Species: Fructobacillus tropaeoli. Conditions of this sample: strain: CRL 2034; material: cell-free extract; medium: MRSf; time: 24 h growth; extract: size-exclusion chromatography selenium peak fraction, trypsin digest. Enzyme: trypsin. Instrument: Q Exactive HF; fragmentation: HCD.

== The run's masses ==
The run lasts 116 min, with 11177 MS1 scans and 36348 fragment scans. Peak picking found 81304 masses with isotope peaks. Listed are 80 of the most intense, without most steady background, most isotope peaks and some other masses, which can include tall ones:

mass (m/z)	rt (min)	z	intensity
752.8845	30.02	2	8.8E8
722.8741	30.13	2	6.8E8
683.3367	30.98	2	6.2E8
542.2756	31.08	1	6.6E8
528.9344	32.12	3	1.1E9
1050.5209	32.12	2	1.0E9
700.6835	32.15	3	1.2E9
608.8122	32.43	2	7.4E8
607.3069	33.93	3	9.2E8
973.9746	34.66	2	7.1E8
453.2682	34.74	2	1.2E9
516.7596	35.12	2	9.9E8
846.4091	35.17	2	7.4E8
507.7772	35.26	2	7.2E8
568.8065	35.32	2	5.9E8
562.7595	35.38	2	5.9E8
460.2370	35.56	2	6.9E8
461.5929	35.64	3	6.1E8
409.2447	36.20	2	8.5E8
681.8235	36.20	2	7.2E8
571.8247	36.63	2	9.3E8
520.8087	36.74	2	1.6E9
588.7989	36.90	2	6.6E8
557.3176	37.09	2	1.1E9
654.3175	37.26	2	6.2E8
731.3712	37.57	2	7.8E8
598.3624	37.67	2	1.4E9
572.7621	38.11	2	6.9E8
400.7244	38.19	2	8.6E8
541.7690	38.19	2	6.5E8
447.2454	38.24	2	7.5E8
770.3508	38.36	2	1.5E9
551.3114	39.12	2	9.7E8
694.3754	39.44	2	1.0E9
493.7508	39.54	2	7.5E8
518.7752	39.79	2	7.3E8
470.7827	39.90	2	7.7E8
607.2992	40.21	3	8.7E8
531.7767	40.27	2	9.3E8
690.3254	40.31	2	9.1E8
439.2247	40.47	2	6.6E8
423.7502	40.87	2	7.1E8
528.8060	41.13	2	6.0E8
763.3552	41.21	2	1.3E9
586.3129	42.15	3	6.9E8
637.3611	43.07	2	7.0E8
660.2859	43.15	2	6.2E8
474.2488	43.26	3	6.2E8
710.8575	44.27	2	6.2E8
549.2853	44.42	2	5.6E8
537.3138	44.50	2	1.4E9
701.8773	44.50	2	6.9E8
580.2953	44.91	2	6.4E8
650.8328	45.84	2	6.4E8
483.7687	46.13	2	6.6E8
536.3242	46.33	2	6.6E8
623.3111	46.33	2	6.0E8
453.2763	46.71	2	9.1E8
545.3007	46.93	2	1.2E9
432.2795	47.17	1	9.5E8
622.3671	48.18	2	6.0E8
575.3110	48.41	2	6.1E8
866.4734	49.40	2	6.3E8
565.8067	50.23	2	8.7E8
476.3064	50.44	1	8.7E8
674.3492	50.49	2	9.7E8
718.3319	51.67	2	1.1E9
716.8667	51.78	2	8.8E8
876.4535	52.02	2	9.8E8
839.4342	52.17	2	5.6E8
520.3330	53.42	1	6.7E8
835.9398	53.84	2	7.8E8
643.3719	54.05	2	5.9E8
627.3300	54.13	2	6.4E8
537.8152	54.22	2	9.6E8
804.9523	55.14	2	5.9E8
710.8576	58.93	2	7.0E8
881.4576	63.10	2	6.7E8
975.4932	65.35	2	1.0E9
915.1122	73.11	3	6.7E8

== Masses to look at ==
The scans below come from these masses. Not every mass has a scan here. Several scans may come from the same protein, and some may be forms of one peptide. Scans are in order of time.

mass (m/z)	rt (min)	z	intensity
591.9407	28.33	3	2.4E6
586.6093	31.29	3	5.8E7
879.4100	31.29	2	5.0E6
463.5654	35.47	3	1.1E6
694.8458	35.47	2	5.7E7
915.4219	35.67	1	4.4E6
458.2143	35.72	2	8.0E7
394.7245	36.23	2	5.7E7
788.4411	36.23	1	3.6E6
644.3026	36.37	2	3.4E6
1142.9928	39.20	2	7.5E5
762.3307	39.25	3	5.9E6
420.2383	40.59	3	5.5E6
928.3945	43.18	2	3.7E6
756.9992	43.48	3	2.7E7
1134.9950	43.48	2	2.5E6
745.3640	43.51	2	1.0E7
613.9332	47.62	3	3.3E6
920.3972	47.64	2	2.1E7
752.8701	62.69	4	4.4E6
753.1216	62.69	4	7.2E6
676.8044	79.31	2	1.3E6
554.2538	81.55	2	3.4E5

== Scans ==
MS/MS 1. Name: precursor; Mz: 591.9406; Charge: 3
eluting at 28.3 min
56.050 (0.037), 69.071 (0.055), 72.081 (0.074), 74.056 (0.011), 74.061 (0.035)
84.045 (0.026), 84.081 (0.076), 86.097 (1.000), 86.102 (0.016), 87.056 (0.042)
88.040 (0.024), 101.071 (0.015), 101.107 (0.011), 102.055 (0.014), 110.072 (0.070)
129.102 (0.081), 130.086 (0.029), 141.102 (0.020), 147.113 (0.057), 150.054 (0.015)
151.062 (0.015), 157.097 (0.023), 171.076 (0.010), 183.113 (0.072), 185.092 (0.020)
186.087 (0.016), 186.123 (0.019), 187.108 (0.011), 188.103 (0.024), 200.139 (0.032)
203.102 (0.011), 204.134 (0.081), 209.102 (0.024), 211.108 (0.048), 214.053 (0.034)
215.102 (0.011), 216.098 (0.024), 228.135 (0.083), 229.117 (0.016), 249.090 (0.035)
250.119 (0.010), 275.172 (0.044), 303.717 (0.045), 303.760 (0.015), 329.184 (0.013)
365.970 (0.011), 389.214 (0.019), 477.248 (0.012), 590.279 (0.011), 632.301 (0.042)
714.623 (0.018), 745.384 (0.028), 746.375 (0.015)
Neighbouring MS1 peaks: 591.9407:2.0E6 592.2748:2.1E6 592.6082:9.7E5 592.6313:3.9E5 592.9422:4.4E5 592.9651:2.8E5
Peptide: INTM[Oxidation]TEDAHLNENAGK [99%]
Source protein: Valine--tRNA ligase (valS, A0A3F3GZL7)
Ion assignments:
  86.10 imm. L/I
  228.14 b2+
  204.13 y2+
  129.10 y1-H2O+
  84.08 imm. K-NH3
  110.07 imm. H
  147.11 y1+
  211.11 b2-NH3+
  275.17 y3+
  632.30 y6+
  87.06 imm. N
  74.06 y1++
  249.09 internal TM[Oxidation]
  200.14 a2+
  130.09 y1-NH3+
  745.38 y7+
  84.05 imm. E-H2O
  88.04 imm. D
  216.10 internal NT
  209.10 internal AH
  188.10 internal NT-CO
  389.21 y4+
  186.12 y2-H2O+
  186.09 internal NA
  102.06 imm. E
  329.18 b3+
  477.25 y9++
  101.11 imm. K
  187.11 y2-NH3+
  590.28 y11-H2O++

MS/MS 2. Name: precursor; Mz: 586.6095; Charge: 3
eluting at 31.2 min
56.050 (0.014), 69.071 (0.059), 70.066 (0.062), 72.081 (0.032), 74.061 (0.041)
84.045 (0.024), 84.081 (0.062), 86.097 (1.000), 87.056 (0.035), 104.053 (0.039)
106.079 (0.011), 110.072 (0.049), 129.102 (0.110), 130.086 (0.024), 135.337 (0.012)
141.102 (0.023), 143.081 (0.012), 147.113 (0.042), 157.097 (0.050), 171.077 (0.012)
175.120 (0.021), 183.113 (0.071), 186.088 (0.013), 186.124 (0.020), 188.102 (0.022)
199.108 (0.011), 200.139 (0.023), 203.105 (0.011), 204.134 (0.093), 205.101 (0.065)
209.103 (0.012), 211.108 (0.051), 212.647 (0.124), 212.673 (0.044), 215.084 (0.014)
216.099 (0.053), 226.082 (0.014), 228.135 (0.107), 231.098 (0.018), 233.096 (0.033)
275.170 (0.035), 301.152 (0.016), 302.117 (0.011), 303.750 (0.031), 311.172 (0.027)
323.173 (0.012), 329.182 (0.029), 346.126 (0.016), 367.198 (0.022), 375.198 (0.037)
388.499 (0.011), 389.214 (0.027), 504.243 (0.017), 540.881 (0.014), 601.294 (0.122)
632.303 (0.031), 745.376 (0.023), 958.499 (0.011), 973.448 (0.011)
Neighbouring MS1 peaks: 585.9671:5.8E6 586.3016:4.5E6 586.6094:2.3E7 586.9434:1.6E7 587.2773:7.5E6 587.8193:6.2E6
Relative to scan 1, the neutral mass is about 15.99 Da lighter. Shared peaks include scan 1's b3+, y1+, y1++, y2+, y3+, y4+, y6+ and y7+.
Peptide: INTMTEDAHLNENAGK [99%]
Source protein: Valine--tRNA ligase (valS, A0A3F3GZL7)
Ion assignments:
  86.10 imm. L/I
  129.10 y1-H2O+
  228.14 b2+
  204.13 y2+
  205.10 internal TM-CO
  84.08 imm. K-NH3
  216.10 internal NT
  211.11 b2-NH3+
  110.07 imm. H
  147.11 y1+
  74.06 y1++
  104.05 imm. M
  87.06 imm. N
  275.17 y3+
  233.10 internal TM
  632.30 y6+
  329.18 b3+
  389.21 y4+
  311.17 b3-H2O+
  84.05 imm. E-H2O
  130.09 y1-NH3+
  200.14 a2+
  745.38 y7+
  188.10 internal NT-CO
  186.12 y2-H2O+
  231.10 internal TE
  346.13 internal TED
  215.08 internal TM-H2O
  186.09 internal NA
  209.10 internal AH
  203.11 internal TE-CO

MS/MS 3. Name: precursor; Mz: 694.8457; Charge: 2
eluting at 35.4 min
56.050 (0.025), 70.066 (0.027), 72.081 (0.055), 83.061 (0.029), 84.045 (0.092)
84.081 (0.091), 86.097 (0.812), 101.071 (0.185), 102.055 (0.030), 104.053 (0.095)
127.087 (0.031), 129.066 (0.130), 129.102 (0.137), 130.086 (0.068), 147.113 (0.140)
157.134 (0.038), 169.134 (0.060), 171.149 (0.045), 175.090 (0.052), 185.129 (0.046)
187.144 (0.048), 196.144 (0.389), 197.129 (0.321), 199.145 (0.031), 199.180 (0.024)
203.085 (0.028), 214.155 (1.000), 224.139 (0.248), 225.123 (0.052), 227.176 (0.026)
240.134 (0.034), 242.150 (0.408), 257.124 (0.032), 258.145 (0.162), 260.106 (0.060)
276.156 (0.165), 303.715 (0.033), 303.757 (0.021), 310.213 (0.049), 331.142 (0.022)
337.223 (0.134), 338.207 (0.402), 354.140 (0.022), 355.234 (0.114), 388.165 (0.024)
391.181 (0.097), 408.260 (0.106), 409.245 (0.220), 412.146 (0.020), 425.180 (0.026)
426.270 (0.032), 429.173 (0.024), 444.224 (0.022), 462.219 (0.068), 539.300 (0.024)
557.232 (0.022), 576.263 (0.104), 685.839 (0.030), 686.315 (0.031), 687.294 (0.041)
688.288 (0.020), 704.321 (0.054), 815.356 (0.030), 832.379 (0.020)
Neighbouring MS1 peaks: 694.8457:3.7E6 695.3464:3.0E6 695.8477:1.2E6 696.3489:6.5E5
Peptide: QILAMQQNADEK [99%]
Source protein: Valine--tRNA ligase (valS, A0A3F3GZL7)
Ion assignments:
  214.16 a2+
  86.10 imm. L/I
  242.15 b2+
  338.21 b3-NH3+
  224.14 b2-H2O+
  409.25 b4-NH3+
  101.07 a1+
  276.16 y2+
  258.15 y2-H2O+
  147.11 y1+
  129.10 y1-H2O+
  337.22 b3-H2O+
  355.23 b3+
  408.26 b4-H2O+
  576.26 y5+
  391.18 y3+
  104.05 imm. M
  84.05 imm. E-H2O
  84.08 imm. K-NH3
  130.09 y1-NH3+
  462.22 y4+
  260.11 internal MQ
  704.32 y6+
  225.12 b2-NH3+
  175.09 internal AM-CO
  185.13 internal LA
  687.29 y6-NH3+
  157.13 internal LA-CO
  426.27 b4+
  257.12 internal QQ
  686.32 y6-H2O+
  815.36 y7-NH3+
  685.84 precursor-H2O++
  102.06 imm. E
  203.09 internal AM
  227.18 internal IL
  199.18 internal IL-CO
  388.17 internal MQQ
  429.17 internal QNAD
  539.30 b5-H2O+
  331.14 internal AMQ
  444.22 internal LAMQ
  832.38 y7+

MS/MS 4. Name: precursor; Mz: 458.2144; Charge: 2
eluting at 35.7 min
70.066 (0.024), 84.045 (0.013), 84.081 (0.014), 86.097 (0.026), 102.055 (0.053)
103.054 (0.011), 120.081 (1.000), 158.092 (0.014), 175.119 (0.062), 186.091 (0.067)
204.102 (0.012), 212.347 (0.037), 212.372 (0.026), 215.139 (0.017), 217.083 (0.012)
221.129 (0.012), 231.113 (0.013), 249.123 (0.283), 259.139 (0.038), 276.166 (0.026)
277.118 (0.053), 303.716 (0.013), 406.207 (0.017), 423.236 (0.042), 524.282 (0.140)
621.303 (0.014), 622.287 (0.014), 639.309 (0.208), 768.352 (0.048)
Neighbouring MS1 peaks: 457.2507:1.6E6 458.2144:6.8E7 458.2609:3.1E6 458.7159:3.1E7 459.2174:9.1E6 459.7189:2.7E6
Peptide: FEDTFTR [99%]
Source protein: Valine--tRNA ligase (valS, A0A3F3GZL7)
Ion assignments:
  120.08 imm. F
  249.12 a2+
  639.31 y5+
  524.28 y4+
  175.12 y1+
  102.06 imm. E
  277.12 b2+
  768.35 y6+
  423.24 y3+
  259.14 y2-NH3+
  276.17 y2+
  406.21 y3-NH3+
  158.09 y1-NH3+
  622.29 y5-NH3+
  621.30 y5-H2O+
  84.05 imm. E-H2O
  217.08 internal DT

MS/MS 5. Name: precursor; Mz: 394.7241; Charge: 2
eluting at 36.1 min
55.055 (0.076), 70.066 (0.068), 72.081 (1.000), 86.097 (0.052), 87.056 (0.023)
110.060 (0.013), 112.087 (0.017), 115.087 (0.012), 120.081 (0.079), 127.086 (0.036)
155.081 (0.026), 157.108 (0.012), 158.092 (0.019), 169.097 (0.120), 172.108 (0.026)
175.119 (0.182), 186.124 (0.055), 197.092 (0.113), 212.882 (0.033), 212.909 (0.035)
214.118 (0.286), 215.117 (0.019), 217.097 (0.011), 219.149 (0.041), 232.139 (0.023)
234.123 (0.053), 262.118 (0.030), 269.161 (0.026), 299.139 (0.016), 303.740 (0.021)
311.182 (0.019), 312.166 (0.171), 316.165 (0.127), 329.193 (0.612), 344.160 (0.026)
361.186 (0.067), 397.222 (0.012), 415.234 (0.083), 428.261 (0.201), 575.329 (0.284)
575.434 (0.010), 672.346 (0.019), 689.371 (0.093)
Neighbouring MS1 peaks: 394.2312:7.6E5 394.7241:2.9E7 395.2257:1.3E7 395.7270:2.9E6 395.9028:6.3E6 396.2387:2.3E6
Peptide: VNFVPGR [99%]
Source protein: Valine--tRNA ligase (valS, A0A3F3GZL7)
Ion assignments:
  72.08 imm. V
  329.19 y3+
  214.12 b2+
  575.33 y5+
  428.26 y4+
  175.12 y1+
  312.17 y3-NH3+
  197.09 b2-NH3+
  689.37 y6+
  120.08 imm. F
  70.07 imm. P
  361.19 b3+
  186.12 a2+
  234.12 internal NF-CO
  127.09 internal PG-CO
  262.12 internal NF
  155.08 internal PG
  344.16 b3-NH3+
  87.06 imm. N
  232.14 y2+
  215.12 y2-NH3+
  311.18 y3-H2O+
  672.35 y6-NH3+
  158.09 y1-NH3+
  112.09 imm. R-NH3
  157.11 y1-H2O+

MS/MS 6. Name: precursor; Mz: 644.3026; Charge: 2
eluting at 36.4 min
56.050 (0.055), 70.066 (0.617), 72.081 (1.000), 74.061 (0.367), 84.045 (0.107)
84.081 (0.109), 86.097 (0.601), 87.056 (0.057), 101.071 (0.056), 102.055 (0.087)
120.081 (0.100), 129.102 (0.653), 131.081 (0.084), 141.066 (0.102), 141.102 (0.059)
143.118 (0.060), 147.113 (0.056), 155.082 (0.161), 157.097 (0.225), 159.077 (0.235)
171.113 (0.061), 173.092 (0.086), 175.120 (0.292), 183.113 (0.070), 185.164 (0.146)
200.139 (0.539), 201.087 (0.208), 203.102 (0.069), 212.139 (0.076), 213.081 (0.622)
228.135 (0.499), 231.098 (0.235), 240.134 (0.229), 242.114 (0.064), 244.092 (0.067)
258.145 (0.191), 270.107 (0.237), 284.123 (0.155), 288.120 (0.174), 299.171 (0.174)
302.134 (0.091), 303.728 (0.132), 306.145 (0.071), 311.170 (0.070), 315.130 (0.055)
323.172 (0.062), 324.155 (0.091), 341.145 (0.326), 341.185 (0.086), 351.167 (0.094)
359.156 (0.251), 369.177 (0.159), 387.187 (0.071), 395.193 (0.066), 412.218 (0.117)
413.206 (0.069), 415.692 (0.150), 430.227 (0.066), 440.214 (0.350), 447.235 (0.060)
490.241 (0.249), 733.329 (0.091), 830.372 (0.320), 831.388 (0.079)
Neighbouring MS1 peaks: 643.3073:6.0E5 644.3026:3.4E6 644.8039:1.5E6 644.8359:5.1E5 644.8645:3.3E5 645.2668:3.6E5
Peptide: VGTEAPGADWER [99%]
Source protein: Valine--tRNA ligase (valS, A0A3F3GZL7)
Ion assignments:
  72.08 imm. V
  129.10 a2+
  70.07 imm. P
  74.06 imm. T
  440.21 b5-H2O+
  341.15 internal PGAD
  830.37 y7+
  175.12 y1+
  359.16 internal GTEA
  490.24 y3+
  270.11 internal GTE-H2O
  240.13 b3-H2O+
  157.10 b2+
  258.15 b3+
  288.12 internal GTE
  369.18 b4-H2O+
  284.12 internal TEA-H2O
  415.69 y7++
  84.05 imm. E-H2O
  302.13 internal TEA
  733.33 y6+
  102.06 imm. E
  387.19 b4+
  244.09 internal GAD

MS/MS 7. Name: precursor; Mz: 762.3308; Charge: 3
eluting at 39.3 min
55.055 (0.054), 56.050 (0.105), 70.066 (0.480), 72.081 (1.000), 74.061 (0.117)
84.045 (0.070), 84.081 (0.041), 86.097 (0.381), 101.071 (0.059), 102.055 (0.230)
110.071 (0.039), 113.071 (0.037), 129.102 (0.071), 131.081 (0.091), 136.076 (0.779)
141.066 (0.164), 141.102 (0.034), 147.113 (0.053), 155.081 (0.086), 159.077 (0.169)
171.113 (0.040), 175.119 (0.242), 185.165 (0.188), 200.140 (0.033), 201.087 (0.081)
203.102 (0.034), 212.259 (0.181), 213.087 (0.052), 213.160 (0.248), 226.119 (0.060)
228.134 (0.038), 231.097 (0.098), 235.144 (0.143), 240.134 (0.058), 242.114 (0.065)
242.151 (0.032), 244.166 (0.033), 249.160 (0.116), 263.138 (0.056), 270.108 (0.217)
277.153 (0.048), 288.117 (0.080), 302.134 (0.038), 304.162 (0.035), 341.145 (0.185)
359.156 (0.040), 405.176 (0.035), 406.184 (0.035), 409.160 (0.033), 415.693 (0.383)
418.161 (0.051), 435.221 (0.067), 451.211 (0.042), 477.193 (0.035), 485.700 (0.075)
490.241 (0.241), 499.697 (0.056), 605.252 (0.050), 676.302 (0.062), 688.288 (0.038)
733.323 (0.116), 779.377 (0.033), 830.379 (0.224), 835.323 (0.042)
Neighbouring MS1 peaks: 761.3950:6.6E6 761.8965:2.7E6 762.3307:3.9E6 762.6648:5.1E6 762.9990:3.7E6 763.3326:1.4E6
Relative to scan 6, the neutral mass is about 997.38 Da heavier. The peaks in common include scan 6's y1+, y3+, y6+, y7+ and y7++.
Peptide: GTDREEM[Oxidation]YVGTEAPGADWER [99%]
Source protein: Valine--tRNA ligase (valS, A0A3F3GZL7)
Ion assignments:
  72.08 imm. V
  136.08 imm. Y
  70.07 imm. P
  415.69 y7++
  175.12 y1+
  490.24 y3+
  102.06 imm. E
  830.38 y7+
  270.11 internal GTE-H2O
  341.15 internal PGAD
  159.08 b2+
  141.07 b2-H2O+
  235.14 internal YV-CO
  74.06 imm. T
  733.32 y6+
  231.10 internal TE
  131.08 a2+
  155.08 internal PG
  201.09 internal EA
  288.12 internal GTE
  84.05 imm. E-H2O
  676.30 y5+
  226.12 internal APG
  499.70 b8++
  263.14 internal YV
  213.09 internal TE-H2O
  418.16 b7++
  835.32 b7+
  451.21 y8++
  359.16 internal GTEA
  688.29 b6+
  302.13 internal TEA
  304.16 y2+
  203.10 internal TE-CO
  409.16 b7-H2O++

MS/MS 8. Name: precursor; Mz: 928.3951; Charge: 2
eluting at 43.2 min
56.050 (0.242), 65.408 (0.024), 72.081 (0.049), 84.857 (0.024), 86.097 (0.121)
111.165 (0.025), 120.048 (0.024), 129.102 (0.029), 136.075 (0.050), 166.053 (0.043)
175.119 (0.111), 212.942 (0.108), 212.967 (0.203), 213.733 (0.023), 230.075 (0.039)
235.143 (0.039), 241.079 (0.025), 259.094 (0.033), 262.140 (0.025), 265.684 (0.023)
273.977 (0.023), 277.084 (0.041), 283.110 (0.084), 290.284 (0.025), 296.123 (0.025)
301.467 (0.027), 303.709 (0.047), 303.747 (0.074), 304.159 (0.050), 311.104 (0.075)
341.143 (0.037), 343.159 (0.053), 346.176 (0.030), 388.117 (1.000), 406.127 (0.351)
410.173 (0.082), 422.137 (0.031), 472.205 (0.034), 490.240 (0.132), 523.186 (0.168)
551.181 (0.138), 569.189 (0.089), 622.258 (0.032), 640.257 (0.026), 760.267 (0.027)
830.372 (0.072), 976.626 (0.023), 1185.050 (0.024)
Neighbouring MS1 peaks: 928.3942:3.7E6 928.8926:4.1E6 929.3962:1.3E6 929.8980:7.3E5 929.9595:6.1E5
Against scan 7, this peptide measures about 429.19 Da lighter. Shared peaks include scan 7's y1+, y2+, y3+ and y7+. Moved by the same mass: scan 7's b6+ to 259.09 (b2+ here), b7+ to 406.13 (b3+ here).
Peptide: EEM[Oxidation]YVGTEAPGADWER [90%]
Source protein: Valine--tRNA ligase (valS, A0A3F3GZL7)
Ion assignments:
  388.12 b3-H2O+
  406.13 b3+
  551.18 b4-H2O+
  490.24 y3+
  175.12 y1+
  569.19 b4+
  283.11 internal M[Oxidation]Y-CO
  410.17 internal M[Oxidation]YV
  311.10 internal M[Oxidation]Y
  830.37 y7+
  136.08 imm. Y
  304.16 y2+
  72.08 imm. V
  277.08 internal EM[Oxidation]
  341.14 internal PGAD
  259.09 b2+
  241.08 b2-H2O+

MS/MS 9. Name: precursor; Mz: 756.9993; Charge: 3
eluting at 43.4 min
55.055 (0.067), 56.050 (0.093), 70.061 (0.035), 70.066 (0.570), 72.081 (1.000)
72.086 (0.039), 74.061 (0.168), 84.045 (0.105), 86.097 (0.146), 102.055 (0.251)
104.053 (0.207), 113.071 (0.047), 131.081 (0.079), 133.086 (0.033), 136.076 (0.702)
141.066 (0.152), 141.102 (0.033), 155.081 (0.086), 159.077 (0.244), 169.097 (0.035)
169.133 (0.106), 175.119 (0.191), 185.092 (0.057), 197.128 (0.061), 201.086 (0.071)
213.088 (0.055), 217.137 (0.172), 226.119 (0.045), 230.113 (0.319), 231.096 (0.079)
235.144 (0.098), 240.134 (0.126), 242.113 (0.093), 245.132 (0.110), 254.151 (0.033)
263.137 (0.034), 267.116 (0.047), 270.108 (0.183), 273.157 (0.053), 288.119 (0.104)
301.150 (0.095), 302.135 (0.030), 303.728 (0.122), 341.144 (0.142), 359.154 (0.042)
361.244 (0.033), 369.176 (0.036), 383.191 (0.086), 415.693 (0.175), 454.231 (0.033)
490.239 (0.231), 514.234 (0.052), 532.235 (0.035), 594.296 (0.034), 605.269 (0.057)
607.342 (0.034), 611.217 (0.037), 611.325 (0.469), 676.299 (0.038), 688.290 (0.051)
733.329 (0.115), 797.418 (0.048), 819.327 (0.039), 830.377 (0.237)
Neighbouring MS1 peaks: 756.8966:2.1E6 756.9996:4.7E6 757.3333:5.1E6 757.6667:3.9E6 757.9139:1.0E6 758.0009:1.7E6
Relative to scan 7, this peptide measures about 15.99 Da lighter. The peaks in common include that scan's b2+, b6+, y1+, y3+, y5+, y6+, y7+ and y7++. Shifted by that mass: scan 7's b7+ to 819.33.
Peptide: GTDREEMYVGTEAPGADWER [90%]
Source protein: Valine--tRNA ligase (valS, A0A3F3GZL7)
Ion assignments:
  72.08 imm. V
  136.08 imm. Y
  70.07 imm. P
  102.06 imm. E
  159.08 b2+
  830.38 y7+
  490.24 y3+
  104.05 imm. M
  175.12 y1+
  270.11 internal GTE-H2O
  415.69 y7++
  74.06 imm. T
  141.07 b2-H2O+
  341.14 internal PGAD
  733.33 y6+
  84.05 imm. E-H2O
  288.12 internal GTE
  235.14 internal YV-CO
  155.08 internal PG
  131.08 a2+
  231.10 internal TE
  201.09 internal EA
  605.27 y4+
  213.09 internal TE-H2O
  688.29 b6+
  226.12 internal APG
  359.15 internal GTEA
  819.33 b7+
  676.30 y5+
  169.10 internal AP
  532.24 b9-H2O++
  263.14 internal YV
  141.10 internal AP-CO
  302.14 internal TEA

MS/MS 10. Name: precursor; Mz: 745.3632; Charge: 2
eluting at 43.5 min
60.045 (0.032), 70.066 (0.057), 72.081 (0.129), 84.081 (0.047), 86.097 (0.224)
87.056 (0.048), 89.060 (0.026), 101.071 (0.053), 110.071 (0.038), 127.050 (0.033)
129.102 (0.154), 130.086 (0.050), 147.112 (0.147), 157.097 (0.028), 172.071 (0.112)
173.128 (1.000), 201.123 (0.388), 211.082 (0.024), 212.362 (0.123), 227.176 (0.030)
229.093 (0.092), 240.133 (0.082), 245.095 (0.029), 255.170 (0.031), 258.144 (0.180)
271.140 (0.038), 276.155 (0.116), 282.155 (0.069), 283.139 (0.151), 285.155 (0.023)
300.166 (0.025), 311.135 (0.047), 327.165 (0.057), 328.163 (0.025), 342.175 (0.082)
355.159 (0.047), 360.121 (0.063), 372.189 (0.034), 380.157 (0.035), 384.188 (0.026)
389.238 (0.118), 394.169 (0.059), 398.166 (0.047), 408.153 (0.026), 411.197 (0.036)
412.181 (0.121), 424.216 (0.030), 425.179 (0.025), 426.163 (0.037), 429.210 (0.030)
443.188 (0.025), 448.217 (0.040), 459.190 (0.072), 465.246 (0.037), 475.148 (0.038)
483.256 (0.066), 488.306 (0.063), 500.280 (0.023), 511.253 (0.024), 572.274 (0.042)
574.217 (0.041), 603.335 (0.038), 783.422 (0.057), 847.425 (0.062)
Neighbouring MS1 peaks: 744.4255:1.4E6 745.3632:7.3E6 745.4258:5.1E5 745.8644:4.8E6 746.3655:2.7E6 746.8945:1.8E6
Peptide: SLGNGVDPM[Oxidation]DVIEK [99%]
Source protein: Valine--tRNA ligase (valS, A0A3F3GZL7)
Ion assignments:
  173.13 a2+
  201.12 b2+
  86.10 imm. L/I
  258.14 b3+
  129.10 y1-H2O+
  147.11 y1+
  72.08 imm. V
  412.18 b5-NH3+
  389.24 y3+
  276.16 y2+
  172.07 internal GN
  229.09 internal GNG
  240.13 b3-H2O+
  342.18 internal LGNG
  459.19 internal VDPM[Oxidation]
  360.12 internal DPM[Oxidation]
  488.31 y4+
  847.43 y7+
  70.07 imm. P
  783.42 y7-CH4SO+
  130.09 y1-NH3+
  87.06 imm. N
  84.08 imm. K-NH3
  355.16 b4-NH3+
  572.27 internal PM[Oxidation]DVI
  271.14 internal NGV
  475.15 internal DPM[Oxidation]D
  603.34 y5+
  411.20 b5-H2O+
  372.19 b4+
  60.05 a1+
  424.22 y7++
  429.21 b5+
  245.10 internal PM[Oxidation]
  157.10 internal GV
  328.16 internal GNGV
  511.25 b6-NH3+
  285.16 internal LGN

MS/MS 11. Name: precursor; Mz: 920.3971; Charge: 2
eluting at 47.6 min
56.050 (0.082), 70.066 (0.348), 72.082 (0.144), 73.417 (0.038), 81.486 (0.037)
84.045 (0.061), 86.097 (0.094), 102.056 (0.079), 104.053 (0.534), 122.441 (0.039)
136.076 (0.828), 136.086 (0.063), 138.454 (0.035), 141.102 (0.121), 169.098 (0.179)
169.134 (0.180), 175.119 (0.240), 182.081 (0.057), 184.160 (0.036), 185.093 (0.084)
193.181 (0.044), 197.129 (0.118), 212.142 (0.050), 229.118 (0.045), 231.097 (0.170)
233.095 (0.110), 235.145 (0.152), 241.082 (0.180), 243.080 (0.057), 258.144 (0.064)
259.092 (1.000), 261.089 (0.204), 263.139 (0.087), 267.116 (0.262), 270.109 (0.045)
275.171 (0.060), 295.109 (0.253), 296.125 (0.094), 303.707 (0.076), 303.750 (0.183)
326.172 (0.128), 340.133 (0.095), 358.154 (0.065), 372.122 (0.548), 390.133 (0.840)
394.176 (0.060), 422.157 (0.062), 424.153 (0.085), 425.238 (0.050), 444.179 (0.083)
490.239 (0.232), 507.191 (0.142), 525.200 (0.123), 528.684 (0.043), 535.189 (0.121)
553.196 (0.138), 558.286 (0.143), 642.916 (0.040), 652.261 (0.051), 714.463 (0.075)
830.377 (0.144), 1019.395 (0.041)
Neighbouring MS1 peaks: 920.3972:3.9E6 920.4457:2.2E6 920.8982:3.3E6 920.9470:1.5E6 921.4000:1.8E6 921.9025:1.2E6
Against scan 8, this peptide measures about 16.00 Da lighter. Shared peaks include scan 8's b2+, y1+, y3+ and y7+. Moved by the same mass: that scan's b3+ to 390.13, b4+ to 553.20.
Peptide: EEMYVGTEAPGADWER [90%]
Source protein: Valine--tRNA ligase (valS, A0A3F3GZL7)
Ion assignments:
  259.09 b2+
  390.13 b3+
  136.08 imm. Y
  372.12 b3-H2O+
  104.05 imm. M
  70.07 imm. P
  267.12 internal MY-CO
  295.11 internal MY
  175.12 y1+
  490.24 y3+
  261.09 internal EM
  241.08 b2-H2O+
  169.10 internal AP
  231.10 a2+
  235.15 internal YV-CO
  830.38 y7+
  72.08 imm. V
  553.20 b4+
  525.20 a4+
  141.10 internal AP-CO
  535.19 b4-H2O+
  233.10 internal EM-CO
  263.14 internal YV
  424.15 internal EMY
  102.06 a1+
  258.14 internal VGT
  84.05 imm. E-H2O
  394.18 internal MYV
  243.08 internal EM-H2O
  652.26 b5+

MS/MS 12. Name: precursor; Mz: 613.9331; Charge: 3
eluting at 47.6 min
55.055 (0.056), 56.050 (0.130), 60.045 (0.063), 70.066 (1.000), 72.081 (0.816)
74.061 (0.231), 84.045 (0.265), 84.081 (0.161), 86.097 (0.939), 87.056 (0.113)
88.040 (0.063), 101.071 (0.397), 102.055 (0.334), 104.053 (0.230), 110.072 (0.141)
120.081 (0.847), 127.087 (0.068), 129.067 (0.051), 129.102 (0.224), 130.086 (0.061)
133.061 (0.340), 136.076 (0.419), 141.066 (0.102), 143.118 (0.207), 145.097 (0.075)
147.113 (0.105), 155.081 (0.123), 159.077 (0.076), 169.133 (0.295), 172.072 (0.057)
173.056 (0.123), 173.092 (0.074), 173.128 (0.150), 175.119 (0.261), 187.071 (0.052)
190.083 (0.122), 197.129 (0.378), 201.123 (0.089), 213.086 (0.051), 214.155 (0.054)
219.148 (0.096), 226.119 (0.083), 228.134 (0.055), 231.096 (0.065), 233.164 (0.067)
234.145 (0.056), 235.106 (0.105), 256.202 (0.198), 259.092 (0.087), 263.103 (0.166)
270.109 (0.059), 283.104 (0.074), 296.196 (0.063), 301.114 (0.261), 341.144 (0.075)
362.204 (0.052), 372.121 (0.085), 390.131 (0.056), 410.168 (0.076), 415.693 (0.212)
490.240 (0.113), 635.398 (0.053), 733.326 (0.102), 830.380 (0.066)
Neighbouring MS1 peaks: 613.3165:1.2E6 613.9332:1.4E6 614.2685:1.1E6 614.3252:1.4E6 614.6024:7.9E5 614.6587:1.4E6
Same neutral mass as scan 11, in a different charge state and at about the same time. The peaks in common include scan 11's b2+, b3+, y1+, y3+ and y7+.
Peptide: EEMYVGTEAPGADWER [90%]
Source protein: Valine--tRNA ligase (valS, A0A3F3GZL7)
Ion assignments:
  70.07 imm. P
  72.08 imm. V
  136.08 imm. Y
  102.06 a1+
  84.05 imm. E-H2O
  175.12 y1+
  74.06 imm. T
  104.05 imm. M
  415.69 y7++
  490.24 y3+
  733.33 y6+
  259.09 b2+
  372.12 b3-H2O+
  226.12 internal APG
  341.14 internal PGAD
  830.38 y7+
  231.10 a2+
  88.04 imm. D
  390.13 b3+

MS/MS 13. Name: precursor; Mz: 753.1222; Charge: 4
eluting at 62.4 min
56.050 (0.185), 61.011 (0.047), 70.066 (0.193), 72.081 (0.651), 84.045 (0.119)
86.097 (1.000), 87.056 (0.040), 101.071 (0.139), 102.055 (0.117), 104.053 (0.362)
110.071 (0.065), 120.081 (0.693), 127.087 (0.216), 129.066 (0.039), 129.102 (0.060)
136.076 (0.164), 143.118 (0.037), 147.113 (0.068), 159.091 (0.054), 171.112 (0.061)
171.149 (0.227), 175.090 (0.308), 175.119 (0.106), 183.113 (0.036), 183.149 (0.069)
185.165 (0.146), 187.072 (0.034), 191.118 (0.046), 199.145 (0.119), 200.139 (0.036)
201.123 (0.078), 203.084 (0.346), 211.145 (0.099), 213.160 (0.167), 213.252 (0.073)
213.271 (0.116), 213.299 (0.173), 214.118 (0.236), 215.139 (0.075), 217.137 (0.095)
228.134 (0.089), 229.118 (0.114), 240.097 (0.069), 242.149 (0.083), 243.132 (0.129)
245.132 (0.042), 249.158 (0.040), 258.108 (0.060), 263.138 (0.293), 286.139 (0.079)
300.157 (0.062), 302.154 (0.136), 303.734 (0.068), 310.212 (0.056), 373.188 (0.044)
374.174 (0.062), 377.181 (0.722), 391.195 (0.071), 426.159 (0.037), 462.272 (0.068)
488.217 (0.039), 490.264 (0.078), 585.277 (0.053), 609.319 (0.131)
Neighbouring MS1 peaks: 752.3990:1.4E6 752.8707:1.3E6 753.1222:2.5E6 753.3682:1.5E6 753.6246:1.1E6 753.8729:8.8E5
Peptide: AMVADLQEQGFMLEVEPLVHSVGHSER via the M+1 peak [35%]
Source protein: Valine--tRNA ligase (valS, A0A3F3GZL7), if the peptide is right
Ion assignments:
  86.10 imm. L/I
  377.18 y7-H2O++
  120.08 imm. F
  72.08 imm. V
  104.05 imm. M
  203.08 b2+
  175.09 a2+
  70.07 imm. P
  213.16 internal LV
  185.17 internal LV-CO
  101.07 imm. Q
  302.15 b3+
  609.32 y11++
  243.13 internal LE
  84.05 imm. E-H2O
  102.06 imm. E
  229.12 internal DL
  175.12 y1+
  211.15 internal PL
  217.14 internal ML-CO
  242.15 internal LQ
  286.14 internal VAD
  201.12 internal DL-CO
  215.14 internal LE-CO
  391.20 y3+
  183.15 internal PL-CO
  240.10 internal QE-H2O
  110.07 imm. H
  374.17 y3-NH3+
  300.16 internal ADL
  171.11 internal VA
  258.11 internal QE
  310.21 internal PLV
  585.28 y5+
  373.19 b4+
  245.13 internal ML
  488.22 b5+
  143.12 internal VA-CO
  187.07 internal AD

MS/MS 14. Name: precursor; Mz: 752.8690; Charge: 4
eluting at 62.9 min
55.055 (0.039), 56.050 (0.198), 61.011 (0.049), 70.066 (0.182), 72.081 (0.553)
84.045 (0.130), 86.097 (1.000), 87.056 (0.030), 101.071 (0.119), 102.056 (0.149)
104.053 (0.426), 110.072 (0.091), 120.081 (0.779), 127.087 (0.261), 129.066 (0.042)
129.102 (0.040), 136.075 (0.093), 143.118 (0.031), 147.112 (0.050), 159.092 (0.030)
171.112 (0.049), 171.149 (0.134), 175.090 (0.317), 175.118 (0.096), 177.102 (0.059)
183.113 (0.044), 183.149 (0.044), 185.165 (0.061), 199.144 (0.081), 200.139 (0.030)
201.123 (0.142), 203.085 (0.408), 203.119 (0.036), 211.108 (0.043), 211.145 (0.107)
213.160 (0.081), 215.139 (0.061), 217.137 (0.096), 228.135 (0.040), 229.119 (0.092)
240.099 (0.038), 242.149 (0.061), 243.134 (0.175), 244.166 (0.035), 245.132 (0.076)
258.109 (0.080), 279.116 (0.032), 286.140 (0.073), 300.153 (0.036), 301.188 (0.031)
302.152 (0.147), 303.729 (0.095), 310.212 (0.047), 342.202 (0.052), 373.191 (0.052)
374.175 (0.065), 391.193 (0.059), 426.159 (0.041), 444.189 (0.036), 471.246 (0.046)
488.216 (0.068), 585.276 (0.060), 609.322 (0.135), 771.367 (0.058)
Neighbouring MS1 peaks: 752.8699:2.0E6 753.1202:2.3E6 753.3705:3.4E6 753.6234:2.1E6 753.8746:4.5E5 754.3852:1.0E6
Peptide: AMVADLQEQGFMLEVEPLVHSVGHSER [90%]
Source protein: Valine--tRNA ligase (valS, A0A3F3GZL7)
Ion assignments:
  86.10 imm. L/I
  120.08 imm. F
  72.08 imm. V
  104.05 imm. M
  203.09 b2+
  175.09 a2+
  70.07 imm. P
  243.13 internal LE
  102.06 imm. E
  302.15 b3+
  201.12 internal DL-CO
  609.32 y11++
  84.05 imm. E-H2O
  101.07 imm. Q
  211.15 internal PL
  217.14 internal ML-CO
  175.12 y1+
  229.12 internal DL
  110.07 imm. H
  213.16 internal LV
  258.11 internal QE
  245.13 internal ML
  286.14 internal VAD
  488.22 b5+
  374.18 internal MLE
  215.14 internal LE-CO
  242.15 internal LQ
  185.17 internal LV-CO
  585.28 y5+
  391.19 y3+
  771.37 y7+
  342.20 internal LEV
  373.19 b4+
  171.11 internal VA
  310.21 internal PLV
  471.25 internal LEVE
  183.15 internal PL-CO
  240.10 internal QE-H2O
  300.15 internal ADL
  279.12 internal FM
  143.12 internal VA-CO

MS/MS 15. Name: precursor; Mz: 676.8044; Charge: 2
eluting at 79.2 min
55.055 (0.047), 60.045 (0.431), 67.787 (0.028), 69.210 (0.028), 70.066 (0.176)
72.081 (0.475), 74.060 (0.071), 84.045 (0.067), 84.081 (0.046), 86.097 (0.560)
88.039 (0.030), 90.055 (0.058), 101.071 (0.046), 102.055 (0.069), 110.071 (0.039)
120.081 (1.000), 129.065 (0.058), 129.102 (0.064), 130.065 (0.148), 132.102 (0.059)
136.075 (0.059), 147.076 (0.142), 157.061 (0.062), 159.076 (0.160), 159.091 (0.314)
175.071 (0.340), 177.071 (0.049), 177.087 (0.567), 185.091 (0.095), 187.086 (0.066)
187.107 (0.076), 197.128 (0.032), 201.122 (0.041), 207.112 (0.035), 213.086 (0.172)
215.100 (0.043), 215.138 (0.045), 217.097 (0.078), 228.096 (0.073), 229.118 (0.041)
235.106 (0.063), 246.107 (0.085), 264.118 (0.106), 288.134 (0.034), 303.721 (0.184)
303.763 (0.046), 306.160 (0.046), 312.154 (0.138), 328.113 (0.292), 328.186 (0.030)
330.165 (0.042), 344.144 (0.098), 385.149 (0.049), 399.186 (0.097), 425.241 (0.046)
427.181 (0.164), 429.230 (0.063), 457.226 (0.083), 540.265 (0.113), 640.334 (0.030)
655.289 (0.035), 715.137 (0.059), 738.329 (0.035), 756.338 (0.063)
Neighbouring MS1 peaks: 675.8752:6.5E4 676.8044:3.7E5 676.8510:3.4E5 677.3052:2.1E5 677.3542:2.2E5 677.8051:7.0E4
Peptide: DPDVLDTWFSSA [99%]
Source protein: Valine--tRNA ligase (valS, A0A3F3GZL7)
Ion assignments:
  120.08 imm. F
  177.09 y2+
  86.10 imm. L/I
  72.08 imm. V
  60.05 imm. S
  175.07 internal SS
  159.09 imm. W
  328.11 b3+
  70.07 imm. P
  213.09 b2+
  427.18 b4+
  159.08 y2-H2O+
  147.08 internal SS-CO
  312.15 internal PDV
  540.27 b5+
  264.12 y3+
  399.19 a4+
  185.09 a2+
  246.11 y3-H2O+
  217.10 internal FS-H2O
  187.11 internal DV-CO
  74.06 imm. T
  756.34 b7+
  235.11 internal FS
  429.23 internal VLDT
  157.06 internal SS-H2O
  90.06 y1+
  425.24 internal PDVL
  215.10 internal DV
  330.17 internal LDT
  229.12 internal LD
  201.12 internal LD-CO
  655.29 b6+
  738.33 b7-H2O+
  207.11 internal FS-CO
  288.13 internal TW
  88.04 a1+
  328.19 internal DVL

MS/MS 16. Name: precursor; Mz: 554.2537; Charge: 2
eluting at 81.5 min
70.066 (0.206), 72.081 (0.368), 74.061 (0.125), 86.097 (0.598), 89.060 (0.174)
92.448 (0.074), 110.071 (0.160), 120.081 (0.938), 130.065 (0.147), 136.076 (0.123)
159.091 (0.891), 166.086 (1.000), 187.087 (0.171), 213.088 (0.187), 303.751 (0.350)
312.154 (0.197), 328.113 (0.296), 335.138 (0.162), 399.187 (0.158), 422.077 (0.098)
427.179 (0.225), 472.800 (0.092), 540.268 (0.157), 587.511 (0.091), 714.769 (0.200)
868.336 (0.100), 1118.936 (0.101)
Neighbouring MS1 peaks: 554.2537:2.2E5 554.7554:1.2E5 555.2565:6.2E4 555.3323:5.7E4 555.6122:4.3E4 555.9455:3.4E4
Compared with scan 15, the neutral mass is about 245.10 Da lighter. The peaks in common include that scan's b2+, b3+, b4+ and b5+.
Peptide: DPDVLDTWF [99%]
Source protein: Valine--tRNA ligase (valS, A0A3F3GZL7)
Ion assignments:
  166.09 y1+
  120.08 imm. F
  159.09 imm. W
  86.10 imm. L/I
  72.08 imm. V
  328.11 b3+
  427.18 b4+
  70.07 imm. P
  312.15 internal PDV
  213.09 b2+
  399.19 a4+
  540.27 b5+
  74.06 imm. T

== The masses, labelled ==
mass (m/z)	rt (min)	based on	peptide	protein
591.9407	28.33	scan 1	INTM[Oxidation]TEDAHLNENAGK	valS
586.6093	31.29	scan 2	INTMTEDAHLNENAGK	valS
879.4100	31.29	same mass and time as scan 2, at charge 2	INTMTEDAHLNENAGK	valS
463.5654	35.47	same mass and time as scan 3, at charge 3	QILAMQQNADEK	valS
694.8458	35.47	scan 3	QILAMQQNADEK	valS
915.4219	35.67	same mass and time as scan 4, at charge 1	FEDTFTR	valS
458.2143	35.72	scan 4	FEDTFTR	valS
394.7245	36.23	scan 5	VNFVPGR	valS
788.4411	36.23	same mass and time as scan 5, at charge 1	VNFVPGR	valS
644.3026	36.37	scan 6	VGTEAPGADWER	valS
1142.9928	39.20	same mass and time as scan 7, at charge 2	GTDREEM[Oxidation]YVGTEAPGADWER	valS
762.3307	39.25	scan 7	GTDREEM[Oxidation]YVGTEAPGADWER	valS
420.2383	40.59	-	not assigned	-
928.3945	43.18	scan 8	EEM[Oxidation]YVGTEAPGADWER	valS
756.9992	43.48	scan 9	GTDREEMYVGTEAPGADWER	valS
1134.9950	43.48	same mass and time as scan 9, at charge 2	GTDREEMYVGTEAPGADWER	valS
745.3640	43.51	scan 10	SLGNGVDPM[Oxidation]DVIEK	valS
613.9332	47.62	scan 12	EEMYVGTEAPGADWER	valS
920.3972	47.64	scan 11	EEMYVGTEAPGADWER	valS
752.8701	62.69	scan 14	AMVADLQEQGFMLEVEPLVHSVGHSER	valS
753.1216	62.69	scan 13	AMVADLQEQGFMLEVEPLVHSVGHSER via the M+1 peak (only a guess)	valS, if the peptide is right
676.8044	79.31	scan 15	DPDVLDTWFSSA	valS
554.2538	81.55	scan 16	DPDVLDTWF	valS

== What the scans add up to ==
- Scans 1, 2, 3, 4, 5, 6, 7, 8, 9, 10, 11, 12, 14, 15 and 16: 11 peptides of Valine--tRNA ligase (valS, A0A3F3GZL7). These scans cover residues 306-321, 333-359, 382-407, 435-466 and 539-552 of its 893 residues. Scan 13 may belong here too.